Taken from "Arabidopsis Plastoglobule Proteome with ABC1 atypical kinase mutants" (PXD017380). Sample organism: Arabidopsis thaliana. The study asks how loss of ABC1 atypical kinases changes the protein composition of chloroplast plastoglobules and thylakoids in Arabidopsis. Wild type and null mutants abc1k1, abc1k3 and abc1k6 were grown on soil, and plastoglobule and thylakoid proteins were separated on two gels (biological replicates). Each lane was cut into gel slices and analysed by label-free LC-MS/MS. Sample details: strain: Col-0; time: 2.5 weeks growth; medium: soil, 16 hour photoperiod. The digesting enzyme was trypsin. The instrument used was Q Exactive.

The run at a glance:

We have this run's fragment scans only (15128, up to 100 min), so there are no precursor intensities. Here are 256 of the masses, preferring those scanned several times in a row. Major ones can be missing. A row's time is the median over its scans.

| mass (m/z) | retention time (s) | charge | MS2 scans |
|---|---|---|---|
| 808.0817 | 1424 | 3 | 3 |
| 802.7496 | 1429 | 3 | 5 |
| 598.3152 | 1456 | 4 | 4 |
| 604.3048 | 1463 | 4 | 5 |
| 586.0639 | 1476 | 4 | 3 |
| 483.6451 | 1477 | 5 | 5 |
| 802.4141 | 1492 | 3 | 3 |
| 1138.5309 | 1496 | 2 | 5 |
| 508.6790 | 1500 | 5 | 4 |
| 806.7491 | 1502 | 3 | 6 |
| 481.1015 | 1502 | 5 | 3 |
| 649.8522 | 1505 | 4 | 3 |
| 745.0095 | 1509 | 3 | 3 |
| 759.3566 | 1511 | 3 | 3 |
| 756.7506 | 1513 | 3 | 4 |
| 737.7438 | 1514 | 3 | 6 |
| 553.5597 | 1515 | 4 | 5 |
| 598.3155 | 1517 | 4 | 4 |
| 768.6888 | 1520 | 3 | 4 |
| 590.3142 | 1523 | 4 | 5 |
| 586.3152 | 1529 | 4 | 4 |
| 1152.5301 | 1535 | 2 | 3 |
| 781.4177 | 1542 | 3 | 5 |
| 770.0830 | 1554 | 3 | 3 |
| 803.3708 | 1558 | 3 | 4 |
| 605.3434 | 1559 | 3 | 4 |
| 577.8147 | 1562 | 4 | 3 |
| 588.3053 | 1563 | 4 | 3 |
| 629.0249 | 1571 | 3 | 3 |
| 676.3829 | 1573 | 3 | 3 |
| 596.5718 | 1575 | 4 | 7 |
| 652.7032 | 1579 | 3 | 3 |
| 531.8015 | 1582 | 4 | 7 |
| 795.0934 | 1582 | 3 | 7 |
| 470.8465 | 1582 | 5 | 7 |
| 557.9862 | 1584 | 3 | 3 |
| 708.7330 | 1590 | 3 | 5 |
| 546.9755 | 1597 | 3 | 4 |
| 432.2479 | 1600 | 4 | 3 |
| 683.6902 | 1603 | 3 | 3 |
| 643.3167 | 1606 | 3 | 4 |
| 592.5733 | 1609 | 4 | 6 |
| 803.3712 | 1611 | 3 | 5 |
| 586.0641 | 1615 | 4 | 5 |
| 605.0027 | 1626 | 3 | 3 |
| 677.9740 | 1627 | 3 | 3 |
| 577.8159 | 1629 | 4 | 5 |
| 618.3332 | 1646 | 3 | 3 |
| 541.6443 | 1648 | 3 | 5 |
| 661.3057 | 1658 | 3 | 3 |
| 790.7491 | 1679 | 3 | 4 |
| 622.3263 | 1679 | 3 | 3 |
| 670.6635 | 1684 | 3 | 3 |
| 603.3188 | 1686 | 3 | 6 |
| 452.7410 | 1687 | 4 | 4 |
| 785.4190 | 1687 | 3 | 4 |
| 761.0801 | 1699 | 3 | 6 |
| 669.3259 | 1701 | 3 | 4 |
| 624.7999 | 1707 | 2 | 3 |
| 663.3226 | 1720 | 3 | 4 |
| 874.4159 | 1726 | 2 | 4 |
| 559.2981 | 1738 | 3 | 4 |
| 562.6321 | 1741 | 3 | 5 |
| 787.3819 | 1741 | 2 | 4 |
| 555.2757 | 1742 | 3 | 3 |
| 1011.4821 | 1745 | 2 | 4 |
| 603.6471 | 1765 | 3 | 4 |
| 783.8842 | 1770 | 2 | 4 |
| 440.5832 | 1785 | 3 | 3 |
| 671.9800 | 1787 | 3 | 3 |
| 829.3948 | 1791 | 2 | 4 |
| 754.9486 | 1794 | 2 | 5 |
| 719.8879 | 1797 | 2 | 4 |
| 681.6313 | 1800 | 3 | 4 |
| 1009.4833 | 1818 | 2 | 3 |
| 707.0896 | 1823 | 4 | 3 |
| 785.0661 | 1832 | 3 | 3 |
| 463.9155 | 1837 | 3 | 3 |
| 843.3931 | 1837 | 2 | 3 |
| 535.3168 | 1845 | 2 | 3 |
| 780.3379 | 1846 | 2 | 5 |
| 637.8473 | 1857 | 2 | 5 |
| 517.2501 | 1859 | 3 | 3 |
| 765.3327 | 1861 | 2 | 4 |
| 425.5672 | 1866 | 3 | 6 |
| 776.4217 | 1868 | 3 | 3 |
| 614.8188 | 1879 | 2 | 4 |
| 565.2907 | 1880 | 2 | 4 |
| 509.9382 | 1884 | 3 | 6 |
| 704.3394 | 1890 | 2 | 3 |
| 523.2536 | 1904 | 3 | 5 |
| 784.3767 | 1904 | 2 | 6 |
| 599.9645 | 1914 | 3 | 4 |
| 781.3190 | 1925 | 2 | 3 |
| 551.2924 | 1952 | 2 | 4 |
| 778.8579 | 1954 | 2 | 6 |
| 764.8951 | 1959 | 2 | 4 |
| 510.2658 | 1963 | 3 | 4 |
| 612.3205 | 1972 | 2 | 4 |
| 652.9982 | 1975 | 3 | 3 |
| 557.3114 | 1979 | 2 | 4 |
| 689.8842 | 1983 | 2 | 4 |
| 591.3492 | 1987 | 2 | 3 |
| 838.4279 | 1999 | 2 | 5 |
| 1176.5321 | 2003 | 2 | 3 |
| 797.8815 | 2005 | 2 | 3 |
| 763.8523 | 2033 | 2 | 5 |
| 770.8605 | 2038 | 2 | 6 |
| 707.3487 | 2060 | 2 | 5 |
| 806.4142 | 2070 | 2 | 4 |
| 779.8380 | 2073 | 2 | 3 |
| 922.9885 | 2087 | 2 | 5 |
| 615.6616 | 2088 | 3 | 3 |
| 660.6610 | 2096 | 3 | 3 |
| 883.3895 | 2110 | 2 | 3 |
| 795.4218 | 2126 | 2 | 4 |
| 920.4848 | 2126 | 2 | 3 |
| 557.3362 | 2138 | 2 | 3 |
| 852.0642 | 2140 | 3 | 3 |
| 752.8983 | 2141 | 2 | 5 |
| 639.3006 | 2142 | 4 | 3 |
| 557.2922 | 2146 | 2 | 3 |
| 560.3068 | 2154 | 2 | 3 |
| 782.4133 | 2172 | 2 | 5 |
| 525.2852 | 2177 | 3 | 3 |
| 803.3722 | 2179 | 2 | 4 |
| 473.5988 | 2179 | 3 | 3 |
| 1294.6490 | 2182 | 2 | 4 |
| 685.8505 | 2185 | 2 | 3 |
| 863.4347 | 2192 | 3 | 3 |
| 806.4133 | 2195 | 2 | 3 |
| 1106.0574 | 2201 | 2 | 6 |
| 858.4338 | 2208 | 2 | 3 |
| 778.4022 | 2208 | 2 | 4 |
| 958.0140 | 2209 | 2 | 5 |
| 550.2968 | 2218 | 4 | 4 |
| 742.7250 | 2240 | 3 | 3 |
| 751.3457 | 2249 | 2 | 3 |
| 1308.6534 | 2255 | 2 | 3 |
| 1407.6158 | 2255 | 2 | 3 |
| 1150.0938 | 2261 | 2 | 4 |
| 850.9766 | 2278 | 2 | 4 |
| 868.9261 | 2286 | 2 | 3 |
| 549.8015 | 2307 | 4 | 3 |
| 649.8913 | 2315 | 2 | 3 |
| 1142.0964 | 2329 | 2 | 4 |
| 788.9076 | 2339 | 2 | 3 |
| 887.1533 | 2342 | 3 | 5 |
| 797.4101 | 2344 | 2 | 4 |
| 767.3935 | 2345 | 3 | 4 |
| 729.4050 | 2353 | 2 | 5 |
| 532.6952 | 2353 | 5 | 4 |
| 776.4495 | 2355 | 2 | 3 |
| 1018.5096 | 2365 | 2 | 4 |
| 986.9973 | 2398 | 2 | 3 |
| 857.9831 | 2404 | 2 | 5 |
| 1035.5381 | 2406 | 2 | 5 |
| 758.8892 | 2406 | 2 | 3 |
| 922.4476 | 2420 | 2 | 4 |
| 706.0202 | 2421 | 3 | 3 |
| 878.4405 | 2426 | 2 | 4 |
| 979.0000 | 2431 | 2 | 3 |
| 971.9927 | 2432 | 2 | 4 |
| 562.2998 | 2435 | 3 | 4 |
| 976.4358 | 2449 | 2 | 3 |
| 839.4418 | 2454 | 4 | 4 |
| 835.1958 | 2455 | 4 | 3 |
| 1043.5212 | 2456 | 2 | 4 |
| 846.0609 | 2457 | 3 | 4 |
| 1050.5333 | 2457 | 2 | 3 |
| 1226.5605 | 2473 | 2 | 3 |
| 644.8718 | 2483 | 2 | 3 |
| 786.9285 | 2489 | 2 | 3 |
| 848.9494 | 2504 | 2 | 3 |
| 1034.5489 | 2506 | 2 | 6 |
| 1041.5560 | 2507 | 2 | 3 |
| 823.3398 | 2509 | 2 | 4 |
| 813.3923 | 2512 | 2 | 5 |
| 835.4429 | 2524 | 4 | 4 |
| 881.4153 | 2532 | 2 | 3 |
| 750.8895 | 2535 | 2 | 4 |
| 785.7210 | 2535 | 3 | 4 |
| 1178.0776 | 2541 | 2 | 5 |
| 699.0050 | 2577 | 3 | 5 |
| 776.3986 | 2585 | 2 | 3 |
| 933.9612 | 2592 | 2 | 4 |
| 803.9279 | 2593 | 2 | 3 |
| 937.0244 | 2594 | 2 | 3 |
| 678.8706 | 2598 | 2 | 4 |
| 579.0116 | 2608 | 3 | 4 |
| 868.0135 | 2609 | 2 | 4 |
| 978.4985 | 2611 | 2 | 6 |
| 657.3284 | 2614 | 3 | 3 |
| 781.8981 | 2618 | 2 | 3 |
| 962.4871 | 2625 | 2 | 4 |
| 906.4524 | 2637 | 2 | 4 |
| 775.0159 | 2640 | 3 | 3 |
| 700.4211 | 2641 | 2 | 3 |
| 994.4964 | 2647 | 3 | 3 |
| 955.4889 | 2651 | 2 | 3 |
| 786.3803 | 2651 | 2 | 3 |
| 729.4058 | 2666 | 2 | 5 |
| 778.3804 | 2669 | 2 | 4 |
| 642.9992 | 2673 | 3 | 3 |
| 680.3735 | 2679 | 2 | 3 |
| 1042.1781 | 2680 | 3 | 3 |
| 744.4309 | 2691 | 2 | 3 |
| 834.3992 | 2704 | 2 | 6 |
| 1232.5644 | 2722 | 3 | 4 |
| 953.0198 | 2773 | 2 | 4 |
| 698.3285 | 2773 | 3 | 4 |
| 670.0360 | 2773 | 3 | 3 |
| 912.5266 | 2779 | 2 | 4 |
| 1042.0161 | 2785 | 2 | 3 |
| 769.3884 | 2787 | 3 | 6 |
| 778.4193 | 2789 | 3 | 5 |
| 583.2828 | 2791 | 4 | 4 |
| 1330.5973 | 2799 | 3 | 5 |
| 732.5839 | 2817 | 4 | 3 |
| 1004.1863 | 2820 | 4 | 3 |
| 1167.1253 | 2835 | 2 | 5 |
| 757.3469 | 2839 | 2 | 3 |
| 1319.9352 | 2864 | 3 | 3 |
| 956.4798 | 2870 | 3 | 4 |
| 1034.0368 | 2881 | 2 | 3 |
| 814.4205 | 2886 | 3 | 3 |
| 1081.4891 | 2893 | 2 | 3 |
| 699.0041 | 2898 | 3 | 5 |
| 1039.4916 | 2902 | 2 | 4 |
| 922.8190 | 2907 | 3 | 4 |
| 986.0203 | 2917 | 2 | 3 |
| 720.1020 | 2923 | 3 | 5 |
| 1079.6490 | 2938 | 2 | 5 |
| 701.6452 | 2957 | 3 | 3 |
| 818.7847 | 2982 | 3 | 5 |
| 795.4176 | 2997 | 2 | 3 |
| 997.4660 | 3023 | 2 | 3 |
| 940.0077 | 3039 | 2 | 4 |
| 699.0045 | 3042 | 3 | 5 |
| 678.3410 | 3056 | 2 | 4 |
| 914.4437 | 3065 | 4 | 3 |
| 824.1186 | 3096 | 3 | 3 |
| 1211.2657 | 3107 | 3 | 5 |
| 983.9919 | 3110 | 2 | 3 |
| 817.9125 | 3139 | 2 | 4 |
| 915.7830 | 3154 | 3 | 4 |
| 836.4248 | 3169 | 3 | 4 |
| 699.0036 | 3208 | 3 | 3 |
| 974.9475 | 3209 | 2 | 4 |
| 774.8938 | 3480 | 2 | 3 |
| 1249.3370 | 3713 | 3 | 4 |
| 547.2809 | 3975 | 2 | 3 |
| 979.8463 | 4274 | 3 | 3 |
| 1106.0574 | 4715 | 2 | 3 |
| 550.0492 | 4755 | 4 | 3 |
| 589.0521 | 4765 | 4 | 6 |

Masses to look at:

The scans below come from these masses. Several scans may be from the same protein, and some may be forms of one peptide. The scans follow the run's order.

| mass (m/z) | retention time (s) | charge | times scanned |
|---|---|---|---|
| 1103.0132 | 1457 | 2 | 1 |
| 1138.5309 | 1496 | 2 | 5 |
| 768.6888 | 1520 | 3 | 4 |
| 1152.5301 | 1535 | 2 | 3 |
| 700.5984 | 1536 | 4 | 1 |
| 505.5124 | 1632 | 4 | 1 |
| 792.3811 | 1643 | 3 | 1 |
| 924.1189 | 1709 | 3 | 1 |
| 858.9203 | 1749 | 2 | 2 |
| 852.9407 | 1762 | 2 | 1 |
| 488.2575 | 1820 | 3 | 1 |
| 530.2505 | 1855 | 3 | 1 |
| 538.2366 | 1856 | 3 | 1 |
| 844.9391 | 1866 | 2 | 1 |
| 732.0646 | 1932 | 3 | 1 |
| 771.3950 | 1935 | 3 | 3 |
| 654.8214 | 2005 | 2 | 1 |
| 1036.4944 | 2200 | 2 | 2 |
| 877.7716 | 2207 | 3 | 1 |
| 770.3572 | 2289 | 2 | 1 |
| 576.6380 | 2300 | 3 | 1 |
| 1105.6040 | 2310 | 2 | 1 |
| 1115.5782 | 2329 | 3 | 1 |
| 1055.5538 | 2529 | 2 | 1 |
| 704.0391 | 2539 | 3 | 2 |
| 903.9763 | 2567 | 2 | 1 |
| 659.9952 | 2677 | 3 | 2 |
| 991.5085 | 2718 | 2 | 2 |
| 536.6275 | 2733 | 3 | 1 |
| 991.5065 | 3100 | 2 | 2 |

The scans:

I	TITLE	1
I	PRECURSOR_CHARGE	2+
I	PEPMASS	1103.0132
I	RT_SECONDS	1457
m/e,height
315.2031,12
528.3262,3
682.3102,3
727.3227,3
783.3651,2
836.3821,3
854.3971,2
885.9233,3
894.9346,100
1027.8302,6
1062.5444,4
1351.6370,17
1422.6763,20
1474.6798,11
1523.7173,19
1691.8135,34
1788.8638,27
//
Match: AEDTPPATASSDSSSTTAAAAPAK
Posterior probability: 90%
Next best: none
Protein: Photosystem I reaction center subunit IV B, chloroplastic (PSAE2, Q9S714)
Peaks accounted for: y_20++ at 894.9346, y_19 at 1691.8135, y_20 at 1788.8638, y_16 at 1422.6763, y_17 at 1523.7173, y_15 at 1351.6370, y_3 at 315.2031, y_12 at 1062.5444, y_20-H2O++ at 885.9233, b_7 at 682.3102, b_9-H2O at 836.3821, b_9 at 854.3971

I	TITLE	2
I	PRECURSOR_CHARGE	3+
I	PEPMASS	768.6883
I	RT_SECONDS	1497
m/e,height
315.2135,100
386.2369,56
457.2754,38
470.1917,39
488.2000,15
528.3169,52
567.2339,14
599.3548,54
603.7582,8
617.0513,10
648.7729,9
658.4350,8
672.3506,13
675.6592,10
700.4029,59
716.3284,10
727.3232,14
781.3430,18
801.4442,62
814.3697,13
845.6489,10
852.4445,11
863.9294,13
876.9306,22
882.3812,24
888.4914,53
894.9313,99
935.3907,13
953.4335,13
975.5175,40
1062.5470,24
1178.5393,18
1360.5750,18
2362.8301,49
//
Match: none found

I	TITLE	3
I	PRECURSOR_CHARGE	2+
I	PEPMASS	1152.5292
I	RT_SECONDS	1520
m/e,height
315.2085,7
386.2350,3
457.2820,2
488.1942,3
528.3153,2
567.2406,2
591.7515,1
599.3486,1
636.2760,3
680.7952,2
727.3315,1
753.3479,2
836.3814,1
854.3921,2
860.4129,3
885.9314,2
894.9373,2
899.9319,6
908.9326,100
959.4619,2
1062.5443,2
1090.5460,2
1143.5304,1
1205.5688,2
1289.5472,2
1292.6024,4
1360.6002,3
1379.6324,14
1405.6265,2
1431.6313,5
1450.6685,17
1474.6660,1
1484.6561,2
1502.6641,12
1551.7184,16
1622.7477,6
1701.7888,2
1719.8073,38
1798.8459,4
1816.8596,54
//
Match: AAEDTPPATASSDS(fo)SSTTAAAAPAK
Posterior probability: 20%
Next best: AAEDTPPATASSDSS(fo)STTAAAAPAK, 20%; AAEDTPPATASSDSSS(fo)TTAAAAPAK, 20%; AAEDTPPATASSDSSST(fo)TAAAAPAK, 10%
The fragments leave the site open.
Protein: Photosystem I reaction center subunit IV B, chloroplastic (PSAE2, Q9S714), if the peptide is right
Peaks accounted for under the best match: y_20++ at 908.9326, y_20 at 1816.8596, y_19 at 1719.8073, y_16 at 1450.6685, y_17 at 1551.7184, y_15 at 1379.6324, y_3 at 315.2085, y_20-H2O++ at 899.9319, y_18 at 1622.7477, y_14 at 1292.6024, y_20-H2O at 1798.8459, y_4 at 386.2350, b_5 at 488.1942, y_19++ at 860.4129, y_21++ at 959.4619, b_6-H2O at 567.2406, y_12 at 1090.5460, y_5 at 457.2820, y_6 at 528.3153, b_8 at 753.3479, b_9 at 854.3921, y_13 at 1205.5688, y_19-H2O at 1701.7888, precursor-H2O++ at 1143.5304, b_9-H2O at 836.3814, y_7 at 599.3486

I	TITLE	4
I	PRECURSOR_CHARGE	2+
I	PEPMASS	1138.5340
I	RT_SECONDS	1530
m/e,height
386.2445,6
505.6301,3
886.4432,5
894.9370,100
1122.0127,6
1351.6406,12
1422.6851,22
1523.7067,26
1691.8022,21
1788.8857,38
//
Relative to scan 1, this peptide measures about 71.04 Da heavier. Recurring here: that scan's y_15, y_16, y_17, y_19, y_20 and y_20++. Shifted by that mass: scan 1's y_3 to 386.2445 (y_4 here).
Match: AAEDTPPATASSDSSSTTAAAAPAK
Posterior probability: 90%
Next best: none
Protein: Photosystem I reaction center subunit IV B, chloroplastic (PSAE2, Q9S714)
Peaks accounted for: y_20++ at 894.9370, y_20 at 1788.8857, y_17 at 1523.7067, y_16 at 1422.6851, y_19 at 1691.8022, y_15 at 1351.6406, y_4 at 386.2445, y_20-NH3++ at 886.4432

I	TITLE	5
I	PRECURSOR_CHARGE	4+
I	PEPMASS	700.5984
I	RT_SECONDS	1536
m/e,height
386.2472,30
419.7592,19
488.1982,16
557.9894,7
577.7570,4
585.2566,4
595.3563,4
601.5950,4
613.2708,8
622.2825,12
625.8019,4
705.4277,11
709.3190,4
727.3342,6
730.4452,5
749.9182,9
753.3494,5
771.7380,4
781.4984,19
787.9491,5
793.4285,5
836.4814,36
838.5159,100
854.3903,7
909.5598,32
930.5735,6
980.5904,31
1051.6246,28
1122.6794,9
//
Match: AAEDTPPATASSDSSSTTAAAAPAK(cam)VPAAK
Posterior probability: 35%
Next best: none
Protein: Photosystem I reaction center subunit IV B, chloroplastic (PSAE2, Q9S714), if the peptide is right
Peaks accounted for: y_8 at 838.5159, y_9 at 909.5598, y_10 at 980.5904, y_4 at 386.2472, y_11 at 1051.6246, y_8++ at 419.7592, b_5 at 488.1982, y_16++ at 749.9182, y_12 at 1122.6794, b_9 at 854.3903, b_8 at 753.3494, y_17++ at 793.4285, b_6 at 585.2566

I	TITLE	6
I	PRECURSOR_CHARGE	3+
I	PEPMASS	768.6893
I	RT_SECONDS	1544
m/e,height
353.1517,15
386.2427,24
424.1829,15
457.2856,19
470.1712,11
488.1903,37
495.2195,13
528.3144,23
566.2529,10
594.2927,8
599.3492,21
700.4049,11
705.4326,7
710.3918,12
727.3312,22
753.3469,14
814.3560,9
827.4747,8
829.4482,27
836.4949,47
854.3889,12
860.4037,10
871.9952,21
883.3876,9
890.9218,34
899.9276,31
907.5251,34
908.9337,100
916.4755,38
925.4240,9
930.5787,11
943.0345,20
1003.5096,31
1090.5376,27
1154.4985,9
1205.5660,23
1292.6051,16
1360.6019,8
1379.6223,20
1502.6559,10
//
Relative to scan 4, the neutral mass is about 27.99 Da heavier. The peaks in common include that scan's y_4. Moved by the same mass, divided by the ion's charge: that scan's y_15 to 1379.6223, y_20++ to 908.9337.
Match: AAEDTPPATASSDSSST(fo)TAAAAPAK
Posterior probability: 75%
Next best: AAEDTPPATASSDSSSTT(fo)AAAAPAK, 5%; AAEDTPPATASSDSSS(fo)TTAAAAPAK, 5%
The fragments leave the site open.
Protein: Photosystem I reaction center subunit IV B, chloroplastic (PSAE2, Q9S714)
Peaks accounted for under the best match: y_20++ at 908.9337, y_10 at 916.4755, b_5 at 488.1903, y_20-H2O++ at 899.9276, y_11 at 1003.5096, y_9 at 829.4482, y_12 at 1090.5376, y_4 at 386.2427, y_13 at 1205.5660, y_6 at 528.3144, y_7 at 599.3492, y_15 at 1379.6223, y_5 at 457.2856, y_14 at 1292.6051, b_8 at 753.3469, b_9 at 854.3889, y_8 at 700.4049, y_19++ at 860.4037, b_10 at 925.4240

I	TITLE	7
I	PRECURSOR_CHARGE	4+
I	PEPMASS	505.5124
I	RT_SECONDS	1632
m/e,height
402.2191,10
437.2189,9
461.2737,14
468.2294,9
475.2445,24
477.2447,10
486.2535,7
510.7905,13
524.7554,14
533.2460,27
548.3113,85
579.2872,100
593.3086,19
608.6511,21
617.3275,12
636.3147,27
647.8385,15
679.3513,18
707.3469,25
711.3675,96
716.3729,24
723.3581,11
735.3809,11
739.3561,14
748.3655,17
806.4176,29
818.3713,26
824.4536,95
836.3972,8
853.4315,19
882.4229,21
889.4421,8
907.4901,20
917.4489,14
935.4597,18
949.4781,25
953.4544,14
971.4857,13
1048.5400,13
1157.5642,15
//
Match: IEAPIHSSNVM(ox)LYSK(cam)EK
Posterior probability: 60%
Next best: IEAPIHSSNVM(ox)LYSKE(cam)K, 10%; IEAPIHSSNVM(ox)LYSKEK(cam), 5%
The fragments leave the site open.
Protein: Large ribosomal subunit protein uL24c (RPL24, P92959), if the peptide is right
Peaks accounted for under the best match: y_5 at 711.3675, y_6 at 824.4536, y_4 at 548.3113, y_10++ at 636.3147, b_9 at 949.4781, b_9++ at 475.2445, y_7-CH4SO at 907.4901, y_14++ at 853.4315, y_12++ at 748.3655, y_3 at 461.2737, y_12-H2O++ at 739.3561, b_10 at 1048.5400, y_7 at 971.4857, y_7-H2O++ at 477.2447, y_7++ at 486.2535

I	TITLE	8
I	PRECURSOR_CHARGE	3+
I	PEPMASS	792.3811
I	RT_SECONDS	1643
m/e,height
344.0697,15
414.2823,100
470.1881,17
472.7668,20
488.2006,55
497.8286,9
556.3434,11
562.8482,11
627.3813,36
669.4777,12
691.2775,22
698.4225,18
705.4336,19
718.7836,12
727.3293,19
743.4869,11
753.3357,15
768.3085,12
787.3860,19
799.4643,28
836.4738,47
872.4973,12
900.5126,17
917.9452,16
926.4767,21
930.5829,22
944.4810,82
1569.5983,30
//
Match: AAEDTPPATASSDSSSTTAAAAPAKV
Posterior probability: 90%
Next best: none
Protein: Photosystem I reaction center subunit IV B, chloroplastic (PSAE2, Q9S714)
Peaks accounted for: y_21++ at 944.4810, b_5 at 488.2006, y_7 at 627.3813, y_9 at 799.4643, y_8 at 698.4225, b_5-H2O at 470.1881, y_10 at 900.5126, b_8 at 753.3357, y_6 at 556.3434

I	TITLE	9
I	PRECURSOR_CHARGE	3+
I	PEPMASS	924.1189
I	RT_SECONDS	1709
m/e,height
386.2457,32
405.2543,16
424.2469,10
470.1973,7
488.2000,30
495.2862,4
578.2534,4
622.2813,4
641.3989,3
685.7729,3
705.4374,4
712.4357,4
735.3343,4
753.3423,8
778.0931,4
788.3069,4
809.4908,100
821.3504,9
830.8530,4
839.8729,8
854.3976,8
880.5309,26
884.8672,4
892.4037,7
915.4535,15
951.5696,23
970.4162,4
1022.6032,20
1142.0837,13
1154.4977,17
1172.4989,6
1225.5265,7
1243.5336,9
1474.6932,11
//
Match: AAEDTPPATASSDSSSTTAAAAPAK(fo)VPAAK
Posterior probability: 40%
Next best: none
Protein: Photosystem I reaction center subunit IV B, chloroplastic (PSAE2, Q9S714), if the peptide is right
Peaks accounted for: y_8 at 809.4908, y_4 at 386.2457, b_5 at 488.2000, y_9 at 880.5309, y_10 at 951.5696, y_11 at 1022.6032, y_8++ at 405.2543, y_25++ at 1142.0837, b_8 at 753.3423, b_9 at 854.3976, b_5-H2O at 470.1973, b_8-H2O at 735.3343, y_7 at 712.4357, y_6 at 641.3989

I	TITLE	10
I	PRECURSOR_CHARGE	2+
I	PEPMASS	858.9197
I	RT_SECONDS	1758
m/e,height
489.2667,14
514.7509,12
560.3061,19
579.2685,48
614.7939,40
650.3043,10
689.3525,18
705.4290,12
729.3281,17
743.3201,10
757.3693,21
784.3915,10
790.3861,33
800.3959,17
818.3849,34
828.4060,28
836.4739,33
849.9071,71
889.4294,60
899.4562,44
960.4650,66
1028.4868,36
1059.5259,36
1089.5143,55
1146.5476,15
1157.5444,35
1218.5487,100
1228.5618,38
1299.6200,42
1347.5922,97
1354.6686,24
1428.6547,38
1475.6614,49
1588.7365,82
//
Match: KLQEEEAAEEAAEAAK
Posterior probability: 99%
Next best: none
Protein: Large ribosomal subunit protein uL29c (RPL29, Q9FJP3)
Peaks accounted for: y_12 at 1218.5487, y_13 at 1347.5922, y_15 at 1588.7365, precursor-H2O++ at 849.9071, y_10 at 960.4650, y_9 at 889.4294, y_11 at 1089.5143, y_14 at 1475.6614, b_10++ at 579.2685, b_8 at 899.4562, b_12 at 1299.6200, b_11++ at 614.7939, b_11 at 1228.5618, b_13 at 1428.6547, b_9 at 1028.4868, b_10 at 1157.5444, y_8 at 818.3849, b_7 at 828.4060, b_6 at 757.3693, y_6 at 560.3061, y_7 at 689.3525, y_14-H2O++ at 729.3281, y_5 at 489.2667, b_9++ at 514.7509, b_12++ at 650.3043

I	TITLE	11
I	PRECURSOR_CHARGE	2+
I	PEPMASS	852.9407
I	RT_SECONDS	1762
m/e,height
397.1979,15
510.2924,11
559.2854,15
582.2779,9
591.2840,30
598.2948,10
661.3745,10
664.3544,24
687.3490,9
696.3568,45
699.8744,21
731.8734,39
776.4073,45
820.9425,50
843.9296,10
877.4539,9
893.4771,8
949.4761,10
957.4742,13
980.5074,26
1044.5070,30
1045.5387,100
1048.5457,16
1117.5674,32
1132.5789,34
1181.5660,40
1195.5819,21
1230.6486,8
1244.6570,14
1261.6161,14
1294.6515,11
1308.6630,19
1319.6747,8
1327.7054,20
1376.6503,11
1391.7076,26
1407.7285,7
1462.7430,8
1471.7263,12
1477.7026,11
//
Match: IEAPIHSSNVM(ox)LYSK
Posterior probability: 99%
Next best: none
Protein: Large ribosomal subunit protein uL24c (RPL24, P92959)
Peaks accounted for: precursor-CH4SO++ at 820.9425, y_12++ at 696.3568, y_10 at 1181.5660, y_13++ at 731.8734, y_10-CH4SO at 1117.5674, y_10++ at 591.2840, y_9 at 1044.5070, y_9-CH4SO at 980.5074, y_12 at 1391.7076, y_12-CH4SO++ at 664.3544, y_13-CH4SO++ at 699.8744, b_11 at 1195.5819, y_12-CH4SO at 1327.7054, b_12 at 1308.6630, b_10 at 1048.5457, y_10-CH4SO++ at 559.2854, y_8 at 957.4742, b_13 at 1471.7263, y_4 at 510.2924, y_11 at 1294.6515, b_6 at 661.3745, b_9 at 949.4761, b_11++ at 598.2948, precursor-H2O++ at 843.9296, y_10-H2O++ at 582.2779, y_12-H2O++ at 687.3490, y_11-CH4SO at 1230.6486, y_8-CH4SO at 893.4771, y_13 at 1462.7430, b_13-CH4SO at 1407.7285
Looks chimeric with: LNTDESPATPGQYGVR (2+), giving y_7 at 776.4073, y_8 at 877.4539, y_11 at 1132.5789, y_12 at 1261.6161, y_13 at 1376.6503, y_14 at 1477.7026

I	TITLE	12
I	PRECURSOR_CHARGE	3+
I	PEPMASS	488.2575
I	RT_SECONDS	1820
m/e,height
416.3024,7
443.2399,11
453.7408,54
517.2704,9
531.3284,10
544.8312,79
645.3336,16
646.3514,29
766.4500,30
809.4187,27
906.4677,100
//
Match: NVETLPYDDLKR
Posterior probability: 90%
Next best: none
Protein: Large ribosomal subunit protein mL54 (AN1_LOCUS11437, A0A654F383)
Peaks accounted for: y_7 at 906.4677, y_7++ at 453.7408, y_5 at 646.3514, y_6 at 809.4187, y_4 at 531.3284, y_3 at 416.3024

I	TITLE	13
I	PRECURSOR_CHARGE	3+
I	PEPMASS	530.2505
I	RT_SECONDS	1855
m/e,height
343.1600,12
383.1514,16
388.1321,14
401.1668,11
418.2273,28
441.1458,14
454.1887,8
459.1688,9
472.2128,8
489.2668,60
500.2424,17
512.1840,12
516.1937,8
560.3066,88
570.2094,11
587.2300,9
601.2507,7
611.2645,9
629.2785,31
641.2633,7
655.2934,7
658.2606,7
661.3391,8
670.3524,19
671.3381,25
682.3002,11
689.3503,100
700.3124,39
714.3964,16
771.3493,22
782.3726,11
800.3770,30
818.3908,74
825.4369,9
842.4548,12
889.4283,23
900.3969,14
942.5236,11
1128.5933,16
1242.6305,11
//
Compared with scan 10, this peptide measures about 128.10 Da lighter. Recurring here: scan 10's y_5, y_6, y_7, y_8 and y_9. Shifted by that mass: scan 10's b_6 to 629.2785 (b_5 here), b_7 to 700.3124 (b_6 here), b_8 to 771.3493 (b_7 here), b_9 to 900.3969 (b_8 here).
Match: LQEEEAAEEAAEAAK
Posterior probability: 99%
Next best: none
Protein: Large ribosomal subunit protein uL29c (RPL29, Q9FJP3)
Peaks accounted for: y_7 at 689.3503, y_6 at 560.3066, y_8 at 818.3908, y_5 at 489.2668, b_6 at 700.3124, b_5 at 629.2785, y_8-H2O at 800.3770, y_4 at 418.2273, y_7-H2O at 671.3381, y_9 at 889.4283, b_7 at 771.3493, b_4 at 500.2424, b_8 at 900.3969, internal AAEA at 343.1600, internal EEAA at 401.1668, b_6-H2O at 682.3002, b_5-H2O at 611.2645, internal QEEE at 516.1937

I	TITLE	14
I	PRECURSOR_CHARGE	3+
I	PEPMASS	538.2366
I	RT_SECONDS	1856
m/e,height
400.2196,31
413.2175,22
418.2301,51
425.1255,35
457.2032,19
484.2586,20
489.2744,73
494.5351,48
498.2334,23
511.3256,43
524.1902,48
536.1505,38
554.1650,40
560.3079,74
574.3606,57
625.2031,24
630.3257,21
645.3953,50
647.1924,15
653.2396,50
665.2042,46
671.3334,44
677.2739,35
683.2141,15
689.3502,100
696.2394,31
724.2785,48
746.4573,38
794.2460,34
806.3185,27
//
Relative to scan 13, this peptide measures about 23.96 Da heavier. Recurring here: that scan's y_4, y_5, y_6 and y_7. Moved by the same mass: that scan's b_4 to 524.1902, b_5 to 653.2396, b_6 to 724.2785.
Match: LQEEEAAEEAAEAAK with an aluminium ion in place of three protons (+23.958 Da); the site is not settled
Posterior probability: 90%
Next best: none
Protein: Large ribosomal subunit protein uL29c (RPL29, Q9FJP3)
Peaks accounted for: y_7 at 689.3502, y_6 at 560.3079, y_5 at 489.2744, y_4 at 418.2301, b_5 at 653.2396, b_4 at 524.1902, b_6 at 724.2785, y_7-H2O at 671.3334, y_13-H2O++ at 677.2739, y_4-H2O at 400.2196

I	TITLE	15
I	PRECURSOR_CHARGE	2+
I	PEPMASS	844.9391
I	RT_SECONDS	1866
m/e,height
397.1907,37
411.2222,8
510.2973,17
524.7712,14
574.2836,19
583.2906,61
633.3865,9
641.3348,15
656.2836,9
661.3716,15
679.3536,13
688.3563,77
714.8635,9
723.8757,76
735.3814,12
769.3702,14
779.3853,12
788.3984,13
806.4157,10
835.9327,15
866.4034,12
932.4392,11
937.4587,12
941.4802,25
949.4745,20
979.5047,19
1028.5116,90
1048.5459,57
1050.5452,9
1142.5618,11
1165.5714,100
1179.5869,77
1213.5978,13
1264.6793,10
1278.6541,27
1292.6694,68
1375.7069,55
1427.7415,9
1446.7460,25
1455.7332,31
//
Relative to scan 11, this peptide measures about 16.00 Da lighter. The peaks in common include that scan's b_6, b_9, b_10 and y_4. Shifted by that mass: scan 11's b_11 to 1179.5869, b_12 to 1292.6694, b_13 to 1455.7332, y_8 to 941.4802, y_9 to 1028.5116.
Match: IEAPIHSSNVMLYSK
Posterior probability: 99%
Next best: none
Protein: Large ribosomal subunit protein uL24c (RPL24, P92959)
Peaks accounted for: y_10 at 1165.5714, y_9 at 1028.5116, y_12++ at 688.3563, b_11 at 1179.5869, y_13++ at 723.8757, b_12 at 1292.6694, y_10++ at 583.2906, b_10 at 1048.5459, y_12 at 1375.7069, b_13 at 1455.7332, y_11 at 1278.6541, y_8 at 941.4802, y_13 at 1446.7460, b_9 at 949.4745, y_10-H2O++ at 574.2836, y_4 at 510.2973, precursor-H2O++ at 835.9327, y_5 at 641.3348, b_6 at 661.3716, b_10++ at 524.7712, y_12-H2O++ at 679.3536, y_14++ at 788.3984, y_14-H2O++ at 779.3853, a_12 at 1264.6793, a_13 at 1427.7415, b_4 at 411.2222

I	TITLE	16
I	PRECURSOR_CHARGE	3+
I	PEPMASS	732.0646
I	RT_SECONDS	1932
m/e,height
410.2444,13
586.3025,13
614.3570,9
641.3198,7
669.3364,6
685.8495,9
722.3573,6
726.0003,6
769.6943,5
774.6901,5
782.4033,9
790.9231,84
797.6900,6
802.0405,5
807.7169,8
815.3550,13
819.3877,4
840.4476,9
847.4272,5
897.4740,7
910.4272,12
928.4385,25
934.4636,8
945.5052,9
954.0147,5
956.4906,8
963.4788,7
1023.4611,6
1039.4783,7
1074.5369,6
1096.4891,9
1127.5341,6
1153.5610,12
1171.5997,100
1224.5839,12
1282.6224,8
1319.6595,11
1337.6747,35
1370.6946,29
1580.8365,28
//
Match: STVLNVPIAQPENGSSDKIPK
Posterior probability: 90%
Next best: none
Protein: ATP-dependent Clp protease ATP-binding subunit CLPT1, chloroplastic (CLPT1, Q93WL3)
Peaks accounted for: y_11 at 1171.5997, y_15++ at 790.9231, y_13 at 1370.6946, y_15 at 1580.8365, y_11++ at 586.3025, y_9 at 945.5052, y_13++ at 685.8495, b_6 at 614.3570, y_15-NH3++ at 782.4033, y_16++ at 840.4476, y_12-NH3 at 1282.6224, y_17++ at 897.4740, y_12-H2O++ at 641.3198, y_10 at 1074.5369, y_18++ at 954.0147

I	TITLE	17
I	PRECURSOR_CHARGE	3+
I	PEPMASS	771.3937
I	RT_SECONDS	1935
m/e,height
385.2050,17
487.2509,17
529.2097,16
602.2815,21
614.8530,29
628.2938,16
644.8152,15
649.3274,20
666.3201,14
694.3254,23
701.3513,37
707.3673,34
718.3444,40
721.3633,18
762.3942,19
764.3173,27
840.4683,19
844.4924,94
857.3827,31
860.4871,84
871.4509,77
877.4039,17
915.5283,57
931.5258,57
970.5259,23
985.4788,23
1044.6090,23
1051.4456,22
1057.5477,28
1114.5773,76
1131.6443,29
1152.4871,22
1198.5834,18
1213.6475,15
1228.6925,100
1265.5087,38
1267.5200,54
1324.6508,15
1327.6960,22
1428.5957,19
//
Match: KESYWYKNVGSVVAVDQDPK
Posterior probability: 99%
Next best: none
Protein: Photosystem I reaction center subunit IV B, chloroplastic (PSAE2, Q9S714)
Peaks accounted for: y_8 at 871.4509, y_11 at 1114.5773, y_6 at 701.3513, b_6 at 857.3827, y_10 at 1057.5477, b_7 at 985.4788, b_5 at 694.3254, y_9 at 970.5259, y_13 at 1327.6960, y_5 at 602.2815, b_13-NH3++ at 762.3942, b_9 at 1198.5834, b_12++ at 721.3633, y_4 at 487.2509, y_12 at 1213.6475, b_11-H2O at 1324.6508

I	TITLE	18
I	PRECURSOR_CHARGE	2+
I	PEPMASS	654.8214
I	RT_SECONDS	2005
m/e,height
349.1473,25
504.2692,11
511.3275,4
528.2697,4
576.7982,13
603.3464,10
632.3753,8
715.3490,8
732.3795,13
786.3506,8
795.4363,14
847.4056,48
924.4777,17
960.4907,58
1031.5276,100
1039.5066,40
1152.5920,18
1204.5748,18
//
Match: NYALDEVEEVK
Posterior probability: 99%
Next best: none
Protein: Photosystem I reaction center subunit IV B, chloroplastic (PSAE2, Q9S714)
Peaks accounted for: y_9 at 1031.5276, y_8 at 960.4907, y_7 at 847.4056, b_3 at 349.1473, y_6 at 732.3795, y_4 at 504.2692, y_6-NH3 at 715.3490

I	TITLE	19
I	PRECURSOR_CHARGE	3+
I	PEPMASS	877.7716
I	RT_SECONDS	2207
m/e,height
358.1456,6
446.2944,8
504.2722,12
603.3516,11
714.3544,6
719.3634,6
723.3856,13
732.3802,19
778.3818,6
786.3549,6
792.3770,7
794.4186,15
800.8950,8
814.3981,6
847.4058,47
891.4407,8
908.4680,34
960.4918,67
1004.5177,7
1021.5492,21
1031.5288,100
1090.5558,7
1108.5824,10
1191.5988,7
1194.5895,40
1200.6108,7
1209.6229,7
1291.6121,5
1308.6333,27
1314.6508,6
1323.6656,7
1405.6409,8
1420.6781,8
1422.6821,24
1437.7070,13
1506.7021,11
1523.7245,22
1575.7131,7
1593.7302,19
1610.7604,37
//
Against scan 18, the neutral mass is about 1322.66 Da heavier. The peaks in common include that scan's y_4, y_6, y_7, y_8 and y_9.
Match: FAKVNYANISTNNYALDEVEEVK
Posterior probability: 99%
Next best: none
Protein: Photosystem I reaction center subunit IV B, chloroplastic (PSAE2, Q9S714)
Peaks accounted for: y_9 at 1031.5288, y_8 at 960.4918, y_7 at 847.4058, y_10 at 1194.5895, y_14 at 1610.7604, b_8 at 908.4680, y_11 at 1308.6333, y_12 at 1422.6821, y_13 at 1523.7245, b_9 at 1021.5492, y_6 at 732.3802, y_14-NH3 at 1593.7302, b_7 at 794.4186, b_13 at 1437.7070, b_6 at 723.3856, y_4 at 504.2722, y_13-NH3 at 1506.7021, b_10 at 1108.5824, b_8-NH3 at 891.4407, y_12-NH3 at 1405.6409, b_14++ at 800.8950, b_13-NH3 at 1420.6781, b_12 at 1323.6656, b_11 at 1209.6229, b_14-NH3++ at 792.3770, b_9-NH3 at 1004.5177, b_13++ at 719.3634, y_11-NH3 at 1291.6121

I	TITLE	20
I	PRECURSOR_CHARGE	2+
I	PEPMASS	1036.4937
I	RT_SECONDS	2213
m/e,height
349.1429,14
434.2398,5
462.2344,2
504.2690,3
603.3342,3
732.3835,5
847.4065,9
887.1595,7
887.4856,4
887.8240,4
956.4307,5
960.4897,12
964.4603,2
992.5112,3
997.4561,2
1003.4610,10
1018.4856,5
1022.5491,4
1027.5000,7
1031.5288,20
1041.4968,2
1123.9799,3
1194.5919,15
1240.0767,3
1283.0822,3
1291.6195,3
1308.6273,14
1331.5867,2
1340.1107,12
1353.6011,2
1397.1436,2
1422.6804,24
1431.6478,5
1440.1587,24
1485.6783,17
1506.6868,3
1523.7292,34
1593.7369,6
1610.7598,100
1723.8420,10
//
Compared with scan 19, this peptide measures about 559.32 Da lighter. The peaks in common include scan 19's y_7, y_8, y_9, y_10, y_11, y_12, y_13 and y_14. Shifted by that mass: scan 19's b_9 to 462.2344 (b_4 here).
Match: YANISTNNYALDEVEEVK
Posterior probability: 99%
Next best: none
Protein: Photosystem I reaction center subunit IV B, chloroplastic (PSAE2, Q9S714)
Peaks accounted for: y_14 at 1610.7598, y_13 at 1523.7292, y_12 at 1422.6804, y_9 at 1031.5288, y_10 at 1194.5919, y_11 at 1308.6273, y_8 at 960.4897, y_15 at 1723.8420, y_7 at 847.4065, precursor-H2O++ at 1027.5000, y_14-NH3 at 1593.7369, a_4 at 434.2398, y_6 at 732.3835, y_4 at 504.2690, y_13-NH3 at 1506.6868, y_11-NH3 at 1291.6195, y_5 at 603.3342, b_4 at 462.2344

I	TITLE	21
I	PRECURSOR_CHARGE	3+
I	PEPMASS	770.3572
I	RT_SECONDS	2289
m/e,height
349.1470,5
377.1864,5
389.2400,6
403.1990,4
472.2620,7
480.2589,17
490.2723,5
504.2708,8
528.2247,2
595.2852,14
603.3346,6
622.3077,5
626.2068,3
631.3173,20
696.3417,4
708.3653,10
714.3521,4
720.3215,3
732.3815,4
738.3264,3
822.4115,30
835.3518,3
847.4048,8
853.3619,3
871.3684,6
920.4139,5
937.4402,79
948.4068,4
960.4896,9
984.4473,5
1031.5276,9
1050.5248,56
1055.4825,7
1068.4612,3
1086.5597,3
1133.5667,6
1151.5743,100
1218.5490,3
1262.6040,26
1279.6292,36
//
Match: VNYANISTNNYALDEVEEVK, carrying an aluminium ion in place of three protons (+23.958 Da) at an undetermined site
Posterior probability: 40%
Next best: none
Protein: Photosystem I reaction center subunit IV B, chloroplastic (PSAE2, Q9S714), if the peptide is right
Peaks accounted for: y_4 at 504.2708, y_9 at 1055.4825, y_7 at 871.3684, y_5 at 603.3346, y_8 at 984.4473, b_3 at 377.1864, y_6 at 732.3815, y_7-H2O at 853.3619, y_10 at 1218.5490

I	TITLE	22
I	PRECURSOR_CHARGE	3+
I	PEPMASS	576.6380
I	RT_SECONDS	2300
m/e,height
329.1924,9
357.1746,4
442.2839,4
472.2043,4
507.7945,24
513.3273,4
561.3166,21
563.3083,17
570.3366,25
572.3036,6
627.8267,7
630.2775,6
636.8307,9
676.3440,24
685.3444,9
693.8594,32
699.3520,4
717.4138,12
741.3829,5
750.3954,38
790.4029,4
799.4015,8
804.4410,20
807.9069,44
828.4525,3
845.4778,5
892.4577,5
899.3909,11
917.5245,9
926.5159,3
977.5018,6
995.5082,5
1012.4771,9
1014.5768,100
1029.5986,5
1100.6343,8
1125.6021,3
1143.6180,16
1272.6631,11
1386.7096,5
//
Match: LDLNEEPLKDWVTR
Posterior probability: 99%
Next best: none
Protein: UPF0426 protein At1g28150, chloroplastic (At1g28150, Q9FZ89)
Peaks accounted for: y_8 at 1014.5768, y_13++ at 807.9069, y_12++ at 750.3954, y_11++ at 693.8594, y_8++ at 507.7945, y_5 at 676.3440, y_4 at 561.3166, y_6 at 804.4410, y_9-H2O++ at 563.3083, y_9 at 1143.6180, y_10 at 1272.6631, y_7 at 917.5245, y_10++ at 636.8307, y_11-NH3++ at 685.3444, y_13-NH3++ at 799.4015, y_10-H2O++ at 627.8267, y_11 at 1386.7096, internal DLNE at 472.2043, y_9-H2O at 1125.6021

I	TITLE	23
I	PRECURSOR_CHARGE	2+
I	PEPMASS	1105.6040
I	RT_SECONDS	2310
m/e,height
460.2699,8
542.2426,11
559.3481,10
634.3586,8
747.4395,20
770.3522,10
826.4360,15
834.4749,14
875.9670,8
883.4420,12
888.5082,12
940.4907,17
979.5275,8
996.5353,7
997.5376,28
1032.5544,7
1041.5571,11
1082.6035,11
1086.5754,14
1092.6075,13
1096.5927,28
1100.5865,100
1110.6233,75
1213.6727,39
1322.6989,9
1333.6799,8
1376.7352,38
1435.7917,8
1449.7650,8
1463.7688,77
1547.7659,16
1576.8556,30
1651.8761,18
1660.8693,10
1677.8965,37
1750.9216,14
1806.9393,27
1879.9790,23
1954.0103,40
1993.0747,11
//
Match: KKFETLSYLPDLTDVELAK
Posterior probability: 99%
Next best: none
Protein: Ribulose bisphosphate carboxylase small subunit 1B, chloroplastic (RBCS-1B, P10796)
Peaks accounted for: y_10 at 1100.5865, y_13 at 1463.7688, b_9 at 1110.6233, y_17 at 1954.0103, y_11 at 1213.6727, y_12 at 1376.7352, y_15 at 1677.8965, y_14 at 1576.8556, precursor-H2O++ at 1096.5927, b_8 at 997.5376, y_16 at 1806.9393, b_16 at 1879.9790, b_6 at 747.4395, b_14 at 1651.8761, b_16++ at 940.4907, b_14++ at 826.4360, b_7 at 834.4749, b_15 at 1750.9216, b_9-H2O at 1092.6075, y_8 at 888.5082, b_17 at 1993.0747, y_18++ at 1041.5571, y_5 at 559.3481, y_15-NH3 at 1660.8693, b_11 at 1322.6989, b_8-H2O at 979.5275, b_15++ at 875.9670, b_12 at 1435.7917, b_5 at 634.3586, b_18++ at 1032.5544

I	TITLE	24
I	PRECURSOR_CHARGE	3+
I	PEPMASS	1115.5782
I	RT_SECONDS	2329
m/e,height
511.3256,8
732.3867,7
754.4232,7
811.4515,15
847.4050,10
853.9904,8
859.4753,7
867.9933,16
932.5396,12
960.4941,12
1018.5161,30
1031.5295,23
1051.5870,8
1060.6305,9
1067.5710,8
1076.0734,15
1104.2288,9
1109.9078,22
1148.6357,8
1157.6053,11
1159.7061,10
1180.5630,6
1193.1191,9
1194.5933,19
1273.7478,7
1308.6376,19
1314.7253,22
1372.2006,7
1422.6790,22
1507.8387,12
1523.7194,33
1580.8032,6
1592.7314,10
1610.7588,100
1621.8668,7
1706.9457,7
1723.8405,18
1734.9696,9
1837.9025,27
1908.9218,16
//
Relative to scan 19, this peptide measures about 713.42 Da heavier. The peaks in common include that scan's y_7, y_8, y_9, y_10, y_11, y_12, y_13 and y_14. Shifted by that mass, divided by the ion's charge: that scan's b_7 to 1507.8387 (b_13 here), b_8 to 1621.8668 (b_14 here), b_9 to 1734.9696 (b_15 here), b_13++ to 1076.0734 (b_19++ here), b_14++ to 1157.6053 (b_20++ here).
Match: YPVVVRFAKVNYANISTNNYALDEVEEVK
Posterior probability: 99%
Next best: none
Protein: Photosystem I reaction center subunit IV B, chloroplastic (PSAE2, Q9S714)
Peaks accounted for: y_14 at 1610.7588, y_13 at 1523.7194, y_16 at 1837.9025, y_9 at 1031.5295, precursor-NH3+++ at 1109.9078, y_12 at 1422.6790, y_11 at 1308.6376, y_10 at 1194.5933, y_15 at 1723.8405, y_17 at 1908.9218, b_15++ at 867.9933, b_14++ at 811.4515, b_19++ at 1076.0734, b_13 at 1507.8387, y_8 at 960.4941, b_8 at 932.5396, b_20++ at 1157.6053, b_10 at 1159.7061, y_14-H2O at 1592.7314, y_7 at 847.4050, b_9 at 1060.6305, b_21++ at 1193.1191, b_15 at 1734.9696, b_19-NH3++ at 1067.5710, b_13++ at 754.4232, b_14 at 1621.8668, b_11 at 1273.7478, b_15-NH3++ at 859.4753, y_6 at 732.3867

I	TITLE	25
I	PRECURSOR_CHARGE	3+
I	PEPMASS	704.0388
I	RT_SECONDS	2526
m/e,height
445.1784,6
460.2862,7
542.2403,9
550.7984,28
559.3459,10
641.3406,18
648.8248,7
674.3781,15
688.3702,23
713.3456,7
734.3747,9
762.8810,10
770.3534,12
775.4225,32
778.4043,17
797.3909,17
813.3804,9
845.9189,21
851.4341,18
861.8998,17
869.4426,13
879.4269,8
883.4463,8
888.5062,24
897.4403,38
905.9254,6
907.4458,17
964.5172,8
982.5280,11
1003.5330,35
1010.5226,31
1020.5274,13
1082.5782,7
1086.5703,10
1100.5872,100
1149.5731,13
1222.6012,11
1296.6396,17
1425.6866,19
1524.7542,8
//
Match: KFETLS(fo)YLPDLTDVELAK
Posterior probability: 15%
Next best: (fo)-KFETLSYLPDLTDVELAK, 10%; KFET(fo)LSYLPDLTDVELAK, 10%
The fragments leave the site open.
Protein: Ribulose bisphosphate carboxylase small subunit 1B, chloroplastic (RBCS-1B, P10796), if the peptide is right
Peaks accounted for under the best match: y_10 at 1100.5872, b_7 at 897.4403, y_9 at 1003.5330, y_7 at 775.4225, b_8 at 1010.5226, y_10++ at 550.7984, y_8 at 888.5062, y_6 at 674.3781, a_7 at 869.4426, b_10 at 1222.6012, a_8 at 982.5280, y_5 at 559.3459, b_6 at 734.3747, b_7-H2O at 879.4269, y_10-H2O at 1082.5782

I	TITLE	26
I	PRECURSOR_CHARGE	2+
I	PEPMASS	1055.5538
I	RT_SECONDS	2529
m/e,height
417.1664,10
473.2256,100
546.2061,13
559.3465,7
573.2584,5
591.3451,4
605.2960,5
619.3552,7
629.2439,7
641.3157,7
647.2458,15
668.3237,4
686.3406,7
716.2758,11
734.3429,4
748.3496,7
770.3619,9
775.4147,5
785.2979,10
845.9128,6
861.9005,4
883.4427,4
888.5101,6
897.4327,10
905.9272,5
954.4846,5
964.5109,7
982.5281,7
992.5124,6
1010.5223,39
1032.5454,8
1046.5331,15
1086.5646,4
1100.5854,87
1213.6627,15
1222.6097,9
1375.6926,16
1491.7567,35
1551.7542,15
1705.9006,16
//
Match: KFETLS(fo)YLPDLTDVELAK
Posterior probability: 40%
Next best: none
Protein: Ribulose bisphosphate carboxylase small subunit 1B, chloroplastic (RBCS-1B, P10796), if the peptide is right
Peaks accounted for: y_10 at 1100.5854, b_8 at 1010.5223, y_13 at 1491.7567, y_15 at 1705.9006, precursor-H2O++ at 1046.5331, b_13 at 1551.7542, y_11 at 1213.6627, b_7 at 897.4327, b_10 at 1222.6097, y_5 at 559.3465, b_5 at 619.3552, internal PDLTDV at 641.3157, a_8 at 982.5281, y_8 at 888.5101, b_8-H2O at 992.5124, y_7 at 775.4147

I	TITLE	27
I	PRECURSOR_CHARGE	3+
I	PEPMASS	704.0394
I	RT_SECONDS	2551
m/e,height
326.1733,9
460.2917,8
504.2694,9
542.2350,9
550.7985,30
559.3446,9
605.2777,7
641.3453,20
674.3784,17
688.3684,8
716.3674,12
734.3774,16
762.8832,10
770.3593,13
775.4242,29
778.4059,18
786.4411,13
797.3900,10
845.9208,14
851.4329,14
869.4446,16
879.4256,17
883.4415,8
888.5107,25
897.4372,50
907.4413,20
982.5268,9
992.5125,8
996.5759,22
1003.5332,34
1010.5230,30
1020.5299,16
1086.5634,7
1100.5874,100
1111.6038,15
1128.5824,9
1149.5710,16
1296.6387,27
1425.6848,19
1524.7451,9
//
Match: (fo)-KFETLSYLPDLTDVELAK
Posterior probability: 15%
Next best: KFETLS(fo)YLPDLTDVELAK, 15%; KFET(fo)LSYLPDLTDVELAK, 5%
The fragments leave the site open.
Protein: Ribulose bisphosphate carboxylase small subunit 1B, chloroplastic (RBCS-1B, P10796), if the peptide is right
Peaks accounted for under the best match: y_10 at 1100.5874, b_7 at 897.4372, y_9 at 1003.5332, y_10++ at 550.7985, b_8 at 1010.5230, y_7 at 775.4242, y_8 at 888.5107, b_7-H2O at 879.4256, y_6 at 674.3784, a_7 at 869.4446, b_6 at 734.3774, b_6-H2O at 716.3674, a_8 at 982.5268, y_5 at 559.3446, internal LPD at 326.1733, b_8-H2O at 992.5125

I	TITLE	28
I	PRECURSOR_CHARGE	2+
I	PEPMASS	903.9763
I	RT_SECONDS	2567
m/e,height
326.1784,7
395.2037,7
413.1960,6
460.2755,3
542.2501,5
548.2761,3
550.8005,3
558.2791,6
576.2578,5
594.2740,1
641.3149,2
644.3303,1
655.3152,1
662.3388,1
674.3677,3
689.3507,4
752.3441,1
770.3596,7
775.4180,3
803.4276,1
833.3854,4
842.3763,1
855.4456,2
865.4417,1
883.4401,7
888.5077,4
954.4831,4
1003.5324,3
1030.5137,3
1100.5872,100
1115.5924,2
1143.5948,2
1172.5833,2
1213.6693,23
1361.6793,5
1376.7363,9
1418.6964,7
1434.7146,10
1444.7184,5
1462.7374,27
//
Compared with scan 23, this peptide measures about 403.26 Da lighter. Shared peaks include scan 23's y_8, y_10, y_11 and y_12. Shifted by that mass: that scan's b_8 to 594.2740 (b_5 here).
Match: ETLSYLPDLTDVELAK
Posterior probability: 99%
Next best: none
Protein: Ribulose bisphosphate carboxylase small subunit 1B, chloroplastic (RBCS-1B, P10796)
Peaks accounted for: y_10 at 1100.5872, y_11 at 1213.6693, y_12 at 1376.7363, b_4-H2O at 413.1960, internal PDLTD at 542.2501, b_5-H2O at 576.2578, y_8 at 888.5077, b_6-H2O at 689.3507, y_4 at 460.2755, y_7 at 775.4180, y_9 at 1003.5324, y_10++ at 550.8005, y_6 at 674.3677, internal PDLTDV at 641.3149, b_5 at 594.2740

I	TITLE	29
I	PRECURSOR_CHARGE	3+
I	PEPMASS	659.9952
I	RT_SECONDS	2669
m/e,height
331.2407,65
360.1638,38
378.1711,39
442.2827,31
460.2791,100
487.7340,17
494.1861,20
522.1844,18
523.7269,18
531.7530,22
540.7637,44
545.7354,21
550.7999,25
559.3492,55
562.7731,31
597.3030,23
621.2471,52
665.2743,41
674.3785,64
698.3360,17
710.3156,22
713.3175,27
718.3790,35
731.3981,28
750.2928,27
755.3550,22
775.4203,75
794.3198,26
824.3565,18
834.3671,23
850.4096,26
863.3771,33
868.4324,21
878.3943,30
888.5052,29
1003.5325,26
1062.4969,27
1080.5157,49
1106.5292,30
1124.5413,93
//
Match: FETLSYLPDLTDVELAK plus an aluminium ion in place of three protons (+23.958 Da), site not determined
Posterior probability: 40%
Next best: none
Protein: Ribulose bisphosphate carboxylase small subunit 1B, chloroplastic (RBCS-1B, P10796), if the peptide is right
Peaks accounted for: y_4 at 460.2791, y_7 at 775.4203, y_3 at 331.2407, y_6 at 674.3785, y_5 at 559.3492, b_7 at 878.3943, y_8 at 888.5052, y_9 at 1003.5325, y_10++ at 550.7999

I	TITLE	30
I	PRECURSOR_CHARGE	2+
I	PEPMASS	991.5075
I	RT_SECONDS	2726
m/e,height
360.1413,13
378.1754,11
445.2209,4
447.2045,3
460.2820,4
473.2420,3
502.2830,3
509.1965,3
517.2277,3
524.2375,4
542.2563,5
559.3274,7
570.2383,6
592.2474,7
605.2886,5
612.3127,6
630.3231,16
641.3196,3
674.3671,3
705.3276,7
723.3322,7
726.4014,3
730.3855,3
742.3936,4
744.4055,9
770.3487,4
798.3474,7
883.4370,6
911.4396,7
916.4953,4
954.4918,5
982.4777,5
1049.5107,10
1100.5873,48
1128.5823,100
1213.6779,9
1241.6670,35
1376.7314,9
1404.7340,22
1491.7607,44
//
Match: FETLSYLPDLT(fo)DVELAK
Posterior probability: 40%
Next best: none
Protein: Ribulose bisphosphate carboxylase small subunit 1B, chloroplastic (RBCS-1B, P10796), if the peptide is right
Peaks accounted for: y_10 at 1128.5823, y_13 at 1491.7607, y_11 at 1241.6670, y_12 at 1404.7340, b_6-H2O at 723.3322, internal PDLT(fo)D at 570.2383, y_4 at 460.2820, y_8 at 916.4953, y_6 at 674.3671, b_4-H2O at 473.2420

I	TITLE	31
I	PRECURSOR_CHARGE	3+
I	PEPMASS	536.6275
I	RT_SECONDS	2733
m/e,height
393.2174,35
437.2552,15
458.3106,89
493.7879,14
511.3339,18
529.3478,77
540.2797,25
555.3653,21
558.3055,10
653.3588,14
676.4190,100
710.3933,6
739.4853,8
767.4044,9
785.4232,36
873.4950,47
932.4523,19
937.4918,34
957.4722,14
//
Match: EPIAFLGGM(ox)FAGLLR
Posterior probability: 90%
Next best: none
Protein: UPF0426 protein At1g28150, chloroplastic (At1g28150, Q9FZ89)
Peaks accounted for: y_6 at 676.4190, y_4 at 458.3106, y_5 at 529.3478, y_9-CH4SO at 873.4950, b_8 at 785.4232, b_4-H2O at 393.2174, y_9 at 937.4918, b_5-H2O at 540.2797, b_9 at 932.4523, b_8-H2O at 767.4044, b_7-H2O at 710.3933

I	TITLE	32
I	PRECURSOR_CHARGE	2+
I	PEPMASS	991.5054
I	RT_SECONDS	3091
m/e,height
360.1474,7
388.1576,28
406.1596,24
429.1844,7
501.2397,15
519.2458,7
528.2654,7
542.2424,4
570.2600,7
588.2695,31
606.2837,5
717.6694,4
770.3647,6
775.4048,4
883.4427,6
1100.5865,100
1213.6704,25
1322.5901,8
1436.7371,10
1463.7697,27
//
Match: (fo)-FETLSYLPDLTDVELAK
Posterior probability: 35%
Next best: FET(fo)LSYLPDLTDVELAK, 5%
The fragments leave the site open.
Protein: Ribulose bisphosphate carboxylase small subunit 1B, chloroplastic (RBCS-1B, P10796), if the peptide is right
Peaks accounted for under the best match: y_10 at 1100.5865, b_5-H2O at 588.2695, b_3-H2O at 388.1576, y_13 at 1463.7697, y_11 at 1213.6704, b_3 at 406.1596, b_4-H2O at 501.2397, b_4 at 519.2458, b_5 at 606.2837

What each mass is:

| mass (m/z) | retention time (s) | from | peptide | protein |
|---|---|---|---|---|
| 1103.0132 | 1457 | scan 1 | AEDTPPATASSDSSSTTAAAAPAK | PSAE2 |
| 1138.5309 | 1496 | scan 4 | AAEDTPPATASSDSSSTTAAAAPAK | PSAE2 |
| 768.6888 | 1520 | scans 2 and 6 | AAEDTPPATASSDSSST(fo)TAAAAPAK (site uncertain) | PSAE2 |
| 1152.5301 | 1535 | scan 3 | AAEDTPPATASSDS(fo)SSTTAAAAPAK (only a guess) | PSAE2, if the peptide is right |
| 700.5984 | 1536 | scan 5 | AAEDTPPATASSDSSSTTAAAAPAK(cam)VPAAK (only a guess) | PSAE2, if the peptide is right |
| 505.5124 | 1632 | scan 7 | IEAPIHSSNVM(ox)LYSK(cam)EK (uncertain) | RPL24, if the peptide is right |
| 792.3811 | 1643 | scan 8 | AAEDTPPATASSDSSSTTAAAAPAKV | PSAE2 |
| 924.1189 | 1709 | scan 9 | AAEDTPPATASSDSSSTTAAAAPAK(fo)VPAAK (only a guess) | PSAE2, if the peptide is right |
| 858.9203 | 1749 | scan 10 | KLQEEEAAEEAAEAAK | RPL29 |
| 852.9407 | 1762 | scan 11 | IEAPIHSSNVM(ox)LYSK | RPL24 |
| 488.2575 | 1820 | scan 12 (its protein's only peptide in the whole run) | NVETLPYDDLKR | Large ribosomal subunit protein mL54 (A0A654F383) (rests on one peptide) |
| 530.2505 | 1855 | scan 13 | LQEEEAAEEAAEAAK | RPL29 |
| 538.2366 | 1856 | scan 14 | LQEEEAAEEAAEAAK, carrying an aluminium ion in place of three protons (+23.958 Da) at an undetermined site | RPL29 |
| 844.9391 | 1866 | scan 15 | IEAPIHSSNVMLYSK | RPL24 |
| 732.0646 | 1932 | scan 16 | STVLNVPIAQPENGSSDKIPK | CLPT1 |
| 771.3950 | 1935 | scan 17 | KESYWYKNVGSVVAVDQDPK | PSAE2 |
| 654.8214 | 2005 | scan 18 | NYALDEVEEVK | PSAE2 |
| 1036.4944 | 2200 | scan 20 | YANISTNNYALDEVEEVK | PSAE2 |
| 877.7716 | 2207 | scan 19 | FAKVNYANISTNNYALDEVEEVK | PSAE2 |
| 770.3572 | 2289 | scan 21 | VNYANISTNNYALDEVEEVK plus an aluminium ion in place of three protons (+23.958 Da), site not determined (only a guess) | PSAE2, if the peptide is right |
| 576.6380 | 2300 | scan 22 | LDLNEEPLKDWVTR | At1g28150 |
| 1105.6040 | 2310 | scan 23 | KKFETLSYLPDLTDVELAK | RBCS-1B |
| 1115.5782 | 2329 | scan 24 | YPVVVRFAKVNYANISTNNYALDEVEEVK | PSAE2 |
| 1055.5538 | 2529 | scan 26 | KFETLS(fo)YLPDLTDVELAK (only a guess) | RBCS-1B, if the peptide is right |
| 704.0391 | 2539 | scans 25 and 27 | KFETLS(fo)YLPDLTDVELAK (only a guess) | RBCS-1B, if the peptide is right |
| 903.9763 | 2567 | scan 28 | ETLSYLPDLTDVELAK | RBCS-1B |
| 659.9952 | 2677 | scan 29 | FETLSYLPDLTDVELAK with an aluminium ion in place of three protons (+23.958 Da) (unlocalised) (only a guess) | RBCS-1B, if the peptide is right |
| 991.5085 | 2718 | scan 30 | FETLSYLPDLT(fo)DVELAK (only a guess) | RBCS-1B, if the peptide is right |
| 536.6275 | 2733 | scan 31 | EPIAFLGGM(ox)FAGLLR | At1g28150 |
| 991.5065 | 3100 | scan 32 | (fo)-FETLSYLPDLTDVELAK (only a guess) | RBCS-1B, if the peptide is right |

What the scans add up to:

- Scans 1, 4, 6, 8, 17, 18, 19, 20 and 24: 8 peptides of Photosystem I reaction center subunit IV B, chloroplastic (PSAE2, Q9S714). These scans cover residues 47-72, 95-114 and 117-145 of its 145 residues. Scans 3, 5, 9 and 21 may belong here too.
- Scans 10, 13 and 14: 2 peptides of Large ribosomal subunit protein uL29c (RPL29, Q9FJP3). These scans cover residues 156-171 of its 173 residues.
- Scans 22 and 31: 2 peptides of UPF0426 protein At1g28150, chloroplastic (At1g28150, Q9FZ89). These scans cover residues 64-92 of its 123 residues.
- Scans 23 and 28: 2 peptides of Ribulose bisphosphate carboxylase small subunit 1B, chloroplastic (RBCS-1B, P10796). These scans cover residues 65-83 of its 181 residues. Scans 25, 26, 27, 29, 30 and 32 may belong here too.